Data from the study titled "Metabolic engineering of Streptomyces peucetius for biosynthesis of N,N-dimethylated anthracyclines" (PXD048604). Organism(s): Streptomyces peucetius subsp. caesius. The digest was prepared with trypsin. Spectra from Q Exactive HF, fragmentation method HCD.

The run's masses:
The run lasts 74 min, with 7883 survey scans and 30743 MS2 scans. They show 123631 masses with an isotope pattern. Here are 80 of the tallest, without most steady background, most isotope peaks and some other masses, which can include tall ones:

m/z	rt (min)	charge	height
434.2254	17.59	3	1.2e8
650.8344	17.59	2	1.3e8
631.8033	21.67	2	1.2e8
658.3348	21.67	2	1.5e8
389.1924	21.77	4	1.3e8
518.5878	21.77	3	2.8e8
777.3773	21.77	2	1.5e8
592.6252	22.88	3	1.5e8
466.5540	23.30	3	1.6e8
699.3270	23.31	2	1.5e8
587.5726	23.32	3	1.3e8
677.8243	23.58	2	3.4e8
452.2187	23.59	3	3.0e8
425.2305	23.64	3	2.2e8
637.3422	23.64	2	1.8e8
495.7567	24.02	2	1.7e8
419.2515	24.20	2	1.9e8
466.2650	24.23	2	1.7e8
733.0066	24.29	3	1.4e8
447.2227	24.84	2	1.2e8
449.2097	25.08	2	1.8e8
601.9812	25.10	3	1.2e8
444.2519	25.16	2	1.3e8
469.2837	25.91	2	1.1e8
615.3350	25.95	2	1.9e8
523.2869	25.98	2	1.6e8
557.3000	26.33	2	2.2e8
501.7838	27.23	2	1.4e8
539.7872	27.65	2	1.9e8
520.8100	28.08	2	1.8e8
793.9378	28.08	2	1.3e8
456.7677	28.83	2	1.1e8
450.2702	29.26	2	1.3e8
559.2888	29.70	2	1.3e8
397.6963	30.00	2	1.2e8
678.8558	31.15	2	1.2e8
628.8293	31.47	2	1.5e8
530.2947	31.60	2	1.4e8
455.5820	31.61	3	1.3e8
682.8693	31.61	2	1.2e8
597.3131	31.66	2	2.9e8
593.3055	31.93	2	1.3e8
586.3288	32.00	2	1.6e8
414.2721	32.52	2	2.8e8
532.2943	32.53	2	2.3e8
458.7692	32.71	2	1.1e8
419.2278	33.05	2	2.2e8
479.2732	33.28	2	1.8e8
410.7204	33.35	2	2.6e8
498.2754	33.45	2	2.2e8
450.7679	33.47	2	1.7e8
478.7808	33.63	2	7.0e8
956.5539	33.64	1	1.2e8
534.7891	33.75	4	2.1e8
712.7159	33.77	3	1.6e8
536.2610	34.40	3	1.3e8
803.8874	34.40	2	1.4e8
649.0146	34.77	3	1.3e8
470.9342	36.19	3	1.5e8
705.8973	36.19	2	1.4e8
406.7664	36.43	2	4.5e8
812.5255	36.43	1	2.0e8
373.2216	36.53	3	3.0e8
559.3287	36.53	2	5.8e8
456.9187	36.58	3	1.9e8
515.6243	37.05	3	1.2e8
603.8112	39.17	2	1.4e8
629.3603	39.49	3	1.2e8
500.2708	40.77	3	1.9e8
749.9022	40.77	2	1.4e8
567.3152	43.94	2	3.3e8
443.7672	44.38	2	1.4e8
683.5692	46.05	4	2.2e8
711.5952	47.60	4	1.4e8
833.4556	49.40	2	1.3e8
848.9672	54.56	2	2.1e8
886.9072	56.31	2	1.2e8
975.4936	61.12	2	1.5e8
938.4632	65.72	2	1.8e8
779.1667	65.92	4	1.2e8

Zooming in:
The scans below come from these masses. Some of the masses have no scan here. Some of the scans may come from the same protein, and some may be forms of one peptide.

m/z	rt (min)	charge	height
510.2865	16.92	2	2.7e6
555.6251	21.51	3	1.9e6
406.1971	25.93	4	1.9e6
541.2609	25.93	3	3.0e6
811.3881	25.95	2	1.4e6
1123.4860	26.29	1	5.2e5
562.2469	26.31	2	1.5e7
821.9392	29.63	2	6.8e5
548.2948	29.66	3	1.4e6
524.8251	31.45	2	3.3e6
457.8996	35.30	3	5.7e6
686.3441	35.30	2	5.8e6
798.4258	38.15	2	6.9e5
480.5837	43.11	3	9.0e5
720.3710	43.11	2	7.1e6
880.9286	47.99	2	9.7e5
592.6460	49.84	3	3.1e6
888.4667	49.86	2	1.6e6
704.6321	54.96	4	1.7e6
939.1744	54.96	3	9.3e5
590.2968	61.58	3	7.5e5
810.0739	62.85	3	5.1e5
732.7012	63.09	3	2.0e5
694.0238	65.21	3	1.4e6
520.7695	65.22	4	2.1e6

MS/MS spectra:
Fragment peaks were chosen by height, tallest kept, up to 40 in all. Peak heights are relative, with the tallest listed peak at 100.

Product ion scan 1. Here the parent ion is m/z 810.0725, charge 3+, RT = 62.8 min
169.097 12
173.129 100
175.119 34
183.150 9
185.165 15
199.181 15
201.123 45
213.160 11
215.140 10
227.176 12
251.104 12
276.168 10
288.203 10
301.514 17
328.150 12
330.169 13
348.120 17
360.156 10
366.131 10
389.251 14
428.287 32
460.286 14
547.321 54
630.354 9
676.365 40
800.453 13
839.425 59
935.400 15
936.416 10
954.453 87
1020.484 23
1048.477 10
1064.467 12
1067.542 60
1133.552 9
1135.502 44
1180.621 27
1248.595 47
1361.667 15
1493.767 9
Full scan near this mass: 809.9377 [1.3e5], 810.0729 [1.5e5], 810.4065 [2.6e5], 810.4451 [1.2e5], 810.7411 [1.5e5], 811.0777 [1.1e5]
Plausible peptides:
  TVEFYASHEALLLDYESALTR - very high
Source protein: Phospho-2-dehydro-3-deoxyheptonate aldolase (OGH68_09270, A0ABY6I3V9)
Peak annotations:
173.129	a2
175.119	y1
199.181	internal LL-CO
201.123	b2
215.140	internal LT
227.176	internal LL
276.168	y2
330.169	b3
389.251	y3
460.286	y4
547.321	y5
676.365	y6
839.425	y7
954.453	y8
1020.484	b18++
1064.467	b9
1067.542	y9
1135.502	b10
1180.621	y10
1248.595	b11
1361.667	b12
1493.767	y13

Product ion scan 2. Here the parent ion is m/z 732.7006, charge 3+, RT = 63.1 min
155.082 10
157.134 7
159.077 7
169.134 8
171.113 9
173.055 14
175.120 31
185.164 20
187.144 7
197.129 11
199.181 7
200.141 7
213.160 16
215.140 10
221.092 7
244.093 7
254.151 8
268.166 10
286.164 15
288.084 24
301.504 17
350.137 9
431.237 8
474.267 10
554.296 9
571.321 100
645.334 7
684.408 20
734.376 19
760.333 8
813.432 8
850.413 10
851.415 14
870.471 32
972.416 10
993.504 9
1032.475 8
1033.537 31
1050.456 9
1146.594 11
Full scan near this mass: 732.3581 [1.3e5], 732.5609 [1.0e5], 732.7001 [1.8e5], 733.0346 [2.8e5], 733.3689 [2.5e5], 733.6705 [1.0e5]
Plausible peptides:
  DGDFDTASKLLYGEIPGLER - very high
Source protein: Chaperone protein ClpB (clpB, A0ABY6ILD4)
Peak annotations:
155.082	internal PG
159.077	internal AS
171.113	internal GL
173.055	b2
175.120	y1
221.092	internal YG
268.166	internal IPG
286.164	y5++
288.084	b3
350.137	internal YGE
474.267	y4
554.296	y5-NH3
571.321	y5
684.408	y6
870.471	y8
1032.475	b10-H2O
1033.537	y9

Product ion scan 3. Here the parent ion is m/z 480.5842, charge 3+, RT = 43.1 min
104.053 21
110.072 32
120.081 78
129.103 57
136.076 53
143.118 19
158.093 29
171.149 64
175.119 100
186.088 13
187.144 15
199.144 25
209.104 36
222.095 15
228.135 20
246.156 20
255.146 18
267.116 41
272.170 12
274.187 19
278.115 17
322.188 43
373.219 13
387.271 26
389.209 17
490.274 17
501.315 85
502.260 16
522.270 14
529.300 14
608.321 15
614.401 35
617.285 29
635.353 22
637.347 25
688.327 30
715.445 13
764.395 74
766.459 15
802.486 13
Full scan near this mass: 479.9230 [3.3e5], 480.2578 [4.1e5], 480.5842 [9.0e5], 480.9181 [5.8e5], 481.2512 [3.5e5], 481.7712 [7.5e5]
Plausible peptides:
  MYNASASTLNLVR - very high
Source protein: Phospho-2-dehydro-3-deoxyheptonate aldolase (OGH68_09270, A0ABY6I3V9)
Peak annotations:
104.053	Imm-M
136.076	Imm-Y
158.093	y1-NH3
175.119	y1
267.116	a2
274.187	y2
387.271	y3
501.315	y4
614.401	y5
715.445	y6
802.486	y7

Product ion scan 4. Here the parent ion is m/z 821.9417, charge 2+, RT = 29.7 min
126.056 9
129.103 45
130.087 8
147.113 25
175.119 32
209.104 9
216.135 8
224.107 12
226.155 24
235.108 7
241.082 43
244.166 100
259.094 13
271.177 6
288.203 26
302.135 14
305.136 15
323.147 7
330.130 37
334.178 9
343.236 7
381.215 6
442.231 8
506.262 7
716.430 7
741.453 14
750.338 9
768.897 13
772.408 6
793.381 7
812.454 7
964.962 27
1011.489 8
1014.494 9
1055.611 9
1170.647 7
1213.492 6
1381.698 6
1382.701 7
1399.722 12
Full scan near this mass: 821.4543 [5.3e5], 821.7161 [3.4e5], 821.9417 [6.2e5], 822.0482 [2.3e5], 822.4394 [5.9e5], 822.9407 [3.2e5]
Plausible peptides:
  VGTNTDGEKPSLTVPK - high
Peak annotations:
129.103	a2
130.087	y1-NH3
147.113	y1
226.155	y2-H2O
244.166	y2
343.236	y3
442.231	internal EKPS
741.453	y7
772.408	y15++
1055.611	y10
1170.647	y11
1381.698	b14-H2O
1382.701	b14-NH3
1399.722	b14

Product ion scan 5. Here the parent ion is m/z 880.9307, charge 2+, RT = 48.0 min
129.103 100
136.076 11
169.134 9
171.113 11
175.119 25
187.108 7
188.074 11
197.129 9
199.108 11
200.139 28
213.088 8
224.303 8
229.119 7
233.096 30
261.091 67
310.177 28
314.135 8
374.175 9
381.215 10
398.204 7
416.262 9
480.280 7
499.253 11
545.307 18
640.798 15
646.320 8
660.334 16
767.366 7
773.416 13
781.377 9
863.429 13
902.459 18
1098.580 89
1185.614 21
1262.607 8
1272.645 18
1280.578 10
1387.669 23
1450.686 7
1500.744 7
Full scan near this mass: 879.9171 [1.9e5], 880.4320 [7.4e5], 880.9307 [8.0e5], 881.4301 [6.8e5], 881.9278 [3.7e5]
Plausible peptides:
  MEIDSSPVEIDELQR - high
Source protein: Chaperone protein ClpB (clpB, A0ABY6ILD4)
Peak annotations:
169.134	internal PV-CO
175.119	y1
197.129	internal PV
229.119	internal ID
233.096	a2
261.091	b2
374.175	b3
416.262	y3
545.307	y4
660.334	y5
773.416	y6
902.459	y7
1098.580	y9
1185.614	y10
1272.645	y11
1387.669	y12
1500.744	y13

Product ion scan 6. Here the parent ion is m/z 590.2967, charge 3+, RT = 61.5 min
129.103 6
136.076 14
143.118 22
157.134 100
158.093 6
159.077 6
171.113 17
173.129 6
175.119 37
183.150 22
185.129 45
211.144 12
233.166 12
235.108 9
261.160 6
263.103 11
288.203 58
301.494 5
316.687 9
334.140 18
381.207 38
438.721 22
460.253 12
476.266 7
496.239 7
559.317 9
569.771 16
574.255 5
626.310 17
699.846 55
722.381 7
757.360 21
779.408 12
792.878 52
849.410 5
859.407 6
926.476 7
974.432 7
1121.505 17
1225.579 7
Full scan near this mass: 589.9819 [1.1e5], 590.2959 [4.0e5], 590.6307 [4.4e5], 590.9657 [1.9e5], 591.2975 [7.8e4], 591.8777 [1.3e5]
Plausible peptides:
  ALADFLFDDERAMVR - very high
Source protein: Chaperone protein ClpB (clpB, A0ABY6ILD4)
Peak annotations:
157.134	a2
158.093	y1-NH3
175.119	y1
185.129	b2
233.166	internal FL-CO
235.108	internal DF-CO
261.160	internal FL
263.103	internal DF
316.687	y5++
334.140	internal ADF
381.207	y6++
438.721	y7++
476.266	y4
496.239	y8++
569.771	y9++
626.310	y10++
699.846	y11++
757.360	y12++
792.878	y13++
849.410	y14++
859.407	y7-NH3
974.432	y8-NH3
1121.505	y9-NH3

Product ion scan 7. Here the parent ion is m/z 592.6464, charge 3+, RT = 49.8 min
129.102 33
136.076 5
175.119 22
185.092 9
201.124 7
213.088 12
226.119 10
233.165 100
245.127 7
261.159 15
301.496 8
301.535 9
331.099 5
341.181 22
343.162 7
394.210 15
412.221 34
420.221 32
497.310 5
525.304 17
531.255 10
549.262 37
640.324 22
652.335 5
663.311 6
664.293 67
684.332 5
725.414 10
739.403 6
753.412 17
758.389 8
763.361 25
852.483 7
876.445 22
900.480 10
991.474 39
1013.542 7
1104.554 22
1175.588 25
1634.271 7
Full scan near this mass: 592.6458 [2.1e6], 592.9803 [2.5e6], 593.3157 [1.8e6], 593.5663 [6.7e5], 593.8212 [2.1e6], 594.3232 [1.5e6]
Plausible peptides:
  FLPDKAIDLVDESASR - very high
Source protein: Chaperone protein ClpB (clpB, A0ABY6ILD4)
Peak annotations:
175.119	y1
185.092	internal PD-CO
213.088	internal PD
233.165	a2
245.127	y2-NH3
261.159	b2
341.181	internal PDK
412.221	internal PDKA
420.221	y4
525.304	internal PDKAI
531.255	y5-H2O
549.262	y5
652.335	y12++
664.293	y6
758.389	y14++
763.361	y7
876.445	y8
900.480	b8
991.474	y9
1104.554	y10
1175.588	y11

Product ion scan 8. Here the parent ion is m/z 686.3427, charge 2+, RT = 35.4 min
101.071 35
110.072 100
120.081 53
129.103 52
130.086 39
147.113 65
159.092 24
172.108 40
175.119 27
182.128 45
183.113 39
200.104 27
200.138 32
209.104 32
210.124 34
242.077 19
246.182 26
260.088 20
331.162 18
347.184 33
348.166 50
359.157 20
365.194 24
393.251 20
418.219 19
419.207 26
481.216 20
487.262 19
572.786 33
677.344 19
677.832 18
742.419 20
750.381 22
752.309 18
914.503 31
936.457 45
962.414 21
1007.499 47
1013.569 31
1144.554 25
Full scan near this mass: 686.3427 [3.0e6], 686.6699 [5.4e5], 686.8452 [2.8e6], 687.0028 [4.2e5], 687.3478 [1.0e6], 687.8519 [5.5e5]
Plausible peptides:
  QVHAWNQDFVK - very high
Source protein: Phospho-2-dehydro-3-deoxyheptonate aldolase (OGH68_09270, A0ABY6I3V9)
Peak annotations:
101.071	a1
110.072	Imm-H
120.081	Imm-F
129.103	y1-H2O
130.086	y1-NH3
147.113	y1
159.092	Imm-W
200.138	a2
209.104	internal HA
210.124	b2-H2O
246.182	y2
347.184	b3-H2O
348.166	b3-NH3
365.194	b3
393.251	y3
418.219	b4-H2O
419.207	b4-NH3
481.216	b8-H2O++
572.786	y9++
677.344	p-H2O++
677.832	p-NH3++
750.381	y6
936.457	y7
962.414	b8-NH3
1007.499	y8
1144.554	y9
Another precursor seems to contribute: DSGVVTAAALSPQR, charge 2, m/z 686.37; its peaks: y1 175.119, b3 260.088, b4 359.157, y4 487.262, y7 742.419, y9 914.503

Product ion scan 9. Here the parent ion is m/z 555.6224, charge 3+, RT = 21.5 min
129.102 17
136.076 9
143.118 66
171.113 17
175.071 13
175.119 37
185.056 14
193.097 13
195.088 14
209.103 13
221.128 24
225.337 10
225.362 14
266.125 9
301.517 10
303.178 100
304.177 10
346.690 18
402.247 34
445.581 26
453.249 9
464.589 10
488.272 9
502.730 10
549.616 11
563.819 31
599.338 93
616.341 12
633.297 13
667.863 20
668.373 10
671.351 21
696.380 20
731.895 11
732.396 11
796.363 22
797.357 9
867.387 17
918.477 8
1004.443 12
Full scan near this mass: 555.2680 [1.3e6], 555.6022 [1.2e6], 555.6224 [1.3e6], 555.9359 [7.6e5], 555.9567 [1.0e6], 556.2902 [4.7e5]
Plausible peptides:
  DSAGHATVVRPGDVQR - very high
Source protein: Pirin family protein (OGH68_10870, A0ABY6I858)
Peak annotations:
175.071	a2
175.119	y1
185.056	b2-H2O
195.088	internal GH
209.103	internal HA
266.125	internal AGH
303.178	y2
402.247	y3
464.589	y13+++
549.616	p-H2O+++
563.819	y10++
599.338	y11++
667.863	y12++
671.351	y6
696.380	y13++
731.895	y14++
732.396	y14++ M+1

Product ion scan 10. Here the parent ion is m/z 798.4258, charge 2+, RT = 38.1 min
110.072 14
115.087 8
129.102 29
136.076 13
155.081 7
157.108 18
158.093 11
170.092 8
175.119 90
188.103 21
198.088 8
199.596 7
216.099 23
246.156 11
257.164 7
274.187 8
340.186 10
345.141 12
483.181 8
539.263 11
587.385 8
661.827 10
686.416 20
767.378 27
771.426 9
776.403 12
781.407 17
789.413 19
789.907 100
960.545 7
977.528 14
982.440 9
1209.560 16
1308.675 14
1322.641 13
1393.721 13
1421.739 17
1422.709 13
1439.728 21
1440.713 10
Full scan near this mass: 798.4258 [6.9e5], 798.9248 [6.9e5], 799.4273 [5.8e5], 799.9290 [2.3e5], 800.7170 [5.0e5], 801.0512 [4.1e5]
Plausible peptides:
  RMYNASASTLNLVR - very high
Source protein: Phospho-2-dehydro-3-deoxyheptonate aldolase (OGH68_09270, A0ABY6I3V9)
Peak annotations:
136.076	Imm-Y
157.108	y1-H2O
158.093	y1-NH3
175.119	y1
257.164	y2-NH3
274.187	y2
539.263	b10-H2O++
661.827	b12++
789.413	p-H2O++
789.907	p-NH3++
960.545	y9
982.440	b9
1209.560	b11
1308.675	y12
1322.641	b12
1393.721	a13
1421.739	b13
1422.709	y13-NH3
1439.728	y13

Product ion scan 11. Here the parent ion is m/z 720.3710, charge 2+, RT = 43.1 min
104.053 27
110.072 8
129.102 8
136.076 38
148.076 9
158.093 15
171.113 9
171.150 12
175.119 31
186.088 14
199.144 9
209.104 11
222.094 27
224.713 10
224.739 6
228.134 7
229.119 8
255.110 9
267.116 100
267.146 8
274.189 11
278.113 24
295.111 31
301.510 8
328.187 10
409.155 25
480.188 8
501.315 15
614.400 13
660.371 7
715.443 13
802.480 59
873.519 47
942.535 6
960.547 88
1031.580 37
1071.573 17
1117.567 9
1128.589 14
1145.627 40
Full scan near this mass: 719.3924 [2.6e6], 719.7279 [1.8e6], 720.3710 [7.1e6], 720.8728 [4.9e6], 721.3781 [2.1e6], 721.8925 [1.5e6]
The same neutral mass as scan 3, in a different charge state and at about the same time. The peaks in common include that scan's y1, y2, y4, y5, y6 and y7.
Plausible peptides:
  MYNASASTLNLVR - very high
Source protein: Phospho-2-dehydro-3-deoxyheptonate aldolase (OGH68_09270, A0ABY6I3V9)
Peak annotations:
104.053	Imm-M
136.076	Imm-Y
158.093	y1-NH3
175.119	y1
186.088	internal NA
228.134	internal LN
267.116	a2
274.189	y2
278.113	internal YN
295.111	b2
409.155	b3
480.188	b4
501.315	y4
614.400	y5
715.443	y6
802.480	y7
873.519	y8
942.535	y9-H2O
960.547	y9
1031.580	y10
1128.589	y11-NH3
1145.627	y11

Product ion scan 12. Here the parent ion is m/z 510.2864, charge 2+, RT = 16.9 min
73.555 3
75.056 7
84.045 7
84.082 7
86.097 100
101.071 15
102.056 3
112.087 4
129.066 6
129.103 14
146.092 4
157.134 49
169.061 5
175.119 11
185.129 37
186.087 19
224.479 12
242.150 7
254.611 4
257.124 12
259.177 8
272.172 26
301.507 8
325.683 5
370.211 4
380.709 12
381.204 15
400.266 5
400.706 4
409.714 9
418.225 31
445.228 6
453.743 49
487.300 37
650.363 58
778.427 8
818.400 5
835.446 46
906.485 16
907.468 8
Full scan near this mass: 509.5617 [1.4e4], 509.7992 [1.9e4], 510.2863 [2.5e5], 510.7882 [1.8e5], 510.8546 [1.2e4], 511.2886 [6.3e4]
Plausible peptides:
  IAGQYSKPR - very high
Source protein: Phospho-2-dehydro-3-deoxyheptonate aldolase (OGH68_09270, A0ABY6I3V9)
Peak annotations:
84.045	Imm-Q-NH3
84.082	Imm-K-NH3
86.097	Imm-L/I
101.071	Imm-Q
112.087	Imm-R-NH3
129.066	internal AG
157.134	a2
175.119	y1
185.129	b2
186.087	internal GQ
242.150	b3
257.124	internal AGQ
272.172	y2
325.683	y5++
370.211	b4
380.709	y6-H2O++
381.204	y6-NH3++
400.266	y3
409.714	y7-NH3++
418.225	y7++
445.228	y8-NH3++
453.743	y8++
487.300	y4
650.363	y5
778.427	y6
835.446	y7
906.485	y8

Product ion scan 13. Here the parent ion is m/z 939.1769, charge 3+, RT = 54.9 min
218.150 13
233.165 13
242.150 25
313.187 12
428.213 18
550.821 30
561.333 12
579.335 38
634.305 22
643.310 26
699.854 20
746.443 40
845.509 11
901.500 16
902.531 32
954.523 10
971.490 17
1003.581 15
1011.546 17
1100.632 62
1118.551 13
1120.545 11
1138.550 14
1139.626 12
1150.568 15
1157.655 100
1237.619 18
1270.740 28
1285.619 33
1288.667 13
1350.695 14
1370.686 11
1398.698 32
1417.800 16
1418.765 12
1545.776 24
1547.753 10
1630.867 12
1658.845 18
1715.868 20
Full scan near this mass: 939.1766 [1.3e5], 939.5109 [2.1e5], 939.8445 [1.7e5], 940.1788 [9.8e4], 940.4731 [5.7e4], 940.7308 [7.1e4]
Plausible peptides:
  AGIADPDRPTGSFLFLGPTGVGKTELAK - very high
Source protein: Chaperone protein ClpB (clpB, A0ABY6ILD4)
Peak annotations:
218.150	y2
242.150	b3
313.187	b4
428.213	b5
550.821	y11++
561.333	y5
579.335	y12++
634.305	b13-H2O++
643.310	b13++
699.854	b14++
746.443	y7
845.509	y8
902.531	y9
1003.581	y10
1100.632	y11
1120.545	b12-H2O
1138.550	b12
1139.626	y12-H2O
1157.655	y12
1270.740	y13
1285.619	b13
1398.698	b14
1417.800	y14
1545.776	b15
1630.867	a16
1658.845	b16
1715.868	b17

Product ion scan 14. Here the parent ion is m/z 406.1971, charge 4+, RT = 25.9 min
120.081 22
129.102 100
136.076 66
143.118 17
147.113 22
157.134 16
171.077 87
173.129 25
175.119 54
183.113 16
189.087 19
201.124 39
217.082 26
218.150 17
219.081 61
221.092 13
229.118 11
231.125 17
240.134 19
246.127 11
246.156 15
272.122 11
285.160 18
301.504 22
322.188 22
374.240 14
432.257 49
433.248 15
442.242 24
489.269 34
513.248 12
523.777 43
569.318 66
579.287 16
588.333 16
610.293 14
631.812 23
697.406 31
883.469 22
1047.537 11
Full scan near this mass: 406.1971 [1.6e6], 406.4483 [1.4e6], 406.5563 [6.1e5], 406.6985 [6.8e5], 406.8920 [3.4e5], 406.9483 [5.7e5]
Plausible peptides:
  IDMSEYGEKHSVAR - very high
Source protein: Chaperone protein ClpB (clpB, A0ABY6ILD4)
Peak annotations:
136.076	Imm-Y
175.119	y1
189.087	internal SE-CO
201.124	a2
217.082	internal SE
219.081	internal MS
221.092	internal YG
229.118	b2
246.156	y2
285.160	y5++
432.257	y4
442.242	y8++
523.777	y9++
569.318	y5
579.287	y10-H2O++
631.812	y11++
697.406	y6
883.469	y8

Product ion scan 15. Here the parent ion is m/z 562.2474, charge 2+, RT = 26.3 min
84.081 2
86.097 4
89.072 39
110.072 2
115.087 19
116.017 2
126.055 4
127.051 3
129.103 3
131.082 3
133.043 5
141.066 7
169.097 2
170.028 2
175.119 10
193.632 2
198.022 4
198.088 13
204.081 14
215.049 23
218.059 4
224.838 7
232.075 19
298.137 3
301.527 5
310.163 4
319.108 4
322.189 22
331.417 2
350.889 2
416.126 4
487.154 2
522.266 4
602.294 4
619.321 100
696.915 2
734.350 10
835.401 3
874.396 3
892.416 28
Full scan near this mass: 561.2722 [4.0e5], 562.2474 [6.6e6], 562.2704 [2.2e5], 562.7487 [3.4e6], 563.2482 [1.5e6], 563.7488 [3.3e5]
Plausible peptides:
  AC[Carbamidomethyl]GTDPAEFR - very high
Source protein: Phospho-2-dehydro-3-deoxyheptonate aldolase (OGH68_09270, A0ABY6I3V9)
Peak annotations:
133.043	Imm-C(cam)
169.097	internal PA
175.119	y1
204.081	a2
218.059	internal C[Carbamidomethyl]G
232.075	b2
310.163	y5++
319.108	internal C[Carbamidomethyl]GT
322.189	y2
487.154	b5-H2O
522.266	y4
602.294	y5-NH3
619.321	y5
734.350	y6
835.401	y7
874.396	y8-H2O
892.416	y8

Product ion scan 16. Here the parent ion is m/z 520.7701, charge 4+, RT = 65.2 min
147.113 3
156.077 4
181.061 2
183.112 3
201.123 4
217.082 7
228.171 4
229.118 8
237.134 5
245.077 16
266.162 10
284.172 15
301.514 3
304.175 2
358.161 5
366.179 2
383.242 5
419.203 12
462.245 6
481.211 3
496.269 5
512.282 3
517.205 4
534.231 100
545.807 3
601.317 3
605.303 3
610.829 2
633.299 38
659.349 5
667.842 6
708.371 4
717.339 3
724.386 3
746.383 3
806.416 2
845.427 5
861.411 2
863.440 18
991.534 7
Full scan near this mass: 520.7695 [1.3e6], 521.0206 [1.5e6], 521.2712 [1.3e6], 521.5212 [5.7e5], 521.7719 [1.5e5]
Plausible peptides:
  RFDDVLDEVKGFFEVHK - very high
Source protein: Phospho-2-dehydro-3-deoxyheptonate aldolase (OGH68_09270, A0ABY6I3V9)
Peak annotations:
147.113	y1
201.123	internal LD-CO
217.082	internal DE-CO
228.171	internal VK
229.118	internal LD
237.134	internal VH
245.077	internal DE
266.162	y2-H2O
284.172	y2
304.175	b2
358.161	internal LDE
366.179	internal EVH
383.242	y3
419.203	b3
481.211	internal GFFE
496.269	y8++
512.282	y4
517.205	b4-NH3
534.231	b4
545.807	y9++
601.317	y10-H2O++
605.303	a5
633.299	b5
659.349	y5
667.842	y11++
724.386	y12++
746.383	b6
806.416	y6
845.427	y7-H2O
861.411	b7
863.440	y7
991.534	y8

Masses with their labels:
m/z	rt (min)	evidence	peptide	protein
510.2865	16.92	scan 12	IAGQYSKPR	Phospho-2-dehydro-3-deoxyheptonate aldolase (A0ABY6I3V9)
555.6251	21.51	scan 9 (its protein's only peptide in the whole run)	DSAGHATVVRPGDVQR	Pirin family protein (A0ABY6I858) (rests on one peptide)
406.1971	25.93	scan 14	IDMSEYGEKHSVAR	clpB
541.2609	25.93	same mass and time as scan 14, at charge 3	IDMSEYGEKHSVAR	clpB
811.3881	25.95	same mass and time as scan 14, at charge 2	IDMSEYGEKHSVAR	clpB
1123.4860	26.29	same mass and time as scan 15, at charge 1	AC[Carbamidomethyl]GTDPAEFR	Phospho-2-dehydro-3-deoxyheptonate aldolase (A0ABY6I3V9)
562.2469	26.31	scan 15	AC[Carbamidomethyl]GTDPAEFR	Phospho-2-dehydro-3-deoxyheptonate aldolase (A0ABY6I3V9)
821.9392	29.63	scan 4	VGTNTDGEKPSLTVPK	-
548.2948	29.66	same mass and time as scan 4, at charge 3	VGTNTDGEKPSLTVPK	-
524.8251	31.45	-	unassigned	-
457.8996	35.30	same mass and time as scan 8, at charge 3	QVHAWNQDFVK	Phospho-2-dehydro-3-deoxyheptonate aldolase (A0ABY6I3V9)
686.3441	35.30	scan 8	QVHAWNQDFVK	Phospho-2-dehydro-3-deoxyheptonate aldolase (A0ABY6I3V9)
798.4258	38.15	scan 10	RMYNASASTLNLVR	Phospho-2-dehydro-3-deoxyheptonate aldolase (A0ABY6I3V9)
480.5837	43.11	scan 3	MYNASASTLNLVR	Phospho-2-dehydro-3-deoxyheptonate aldolase (A0ABY6I3V9)
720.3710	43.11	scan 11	MYNASASTLNLVR	Phospho-2-dehydro-3-deoxyheptonate aldolase (A0ABY6I3V9)
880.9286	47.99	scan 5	MEIDSSPVEIDELQR	clpB
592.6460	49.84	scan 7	FLPDKAIDLVDESASR	clpB
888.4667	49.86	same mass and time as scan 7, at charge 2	FLPDKAIDLVDESASR	clpB
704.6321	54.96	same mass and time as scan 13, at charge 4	AGIADPDRPTGSFLFLGPTGVGKTELAK	clpB
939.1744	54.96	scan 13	AGIADPDRPTGSFLFLGPTGVGKTELAK	clpB
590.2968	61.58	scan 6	ALADFLFDDERAMVR	clpB
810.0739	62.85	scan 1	TVEFYASHEALLLDYESALTR	Phospho-2-dehydro-3-deoxyheptonate aldolase (A0ABY6I3V9)
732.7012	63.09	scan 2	DGDFDTASKLLYGEIPGLER	clpB
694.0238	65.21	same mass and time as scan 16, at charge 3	RFDDVLDEVKGFFEVHK	Phospho-2-dehydro-3-deoxyheptonate aldolase (A0ABY6I3V9)
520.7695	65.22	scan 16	RFDDVLDEVKGFFEVHK	Phospho-2-dehydro-3-deoxyheptonate aldolase (A0ABY6I3V9)

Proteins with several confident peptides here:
- Scans 1, 3, 8, 10, 11, 12, 15 and 16: 7 peptides of Phospho-2-dehydro-3-deoxyheptonate aldolase (OGH68_09270, A0ABY6I3V9). These scans cover residues 114-122, 161-174, 186-196, 220-250 and 370-386 of its 450 residues.
- Scans 2, 5, 6, 7, 13 and 14: 6 peptides of Chaperone protein ClpB (clpB, A0ABY6ILD4). These scans cover residues 387-402, 405-419, 494-513 and 595-651 of its 863 residues.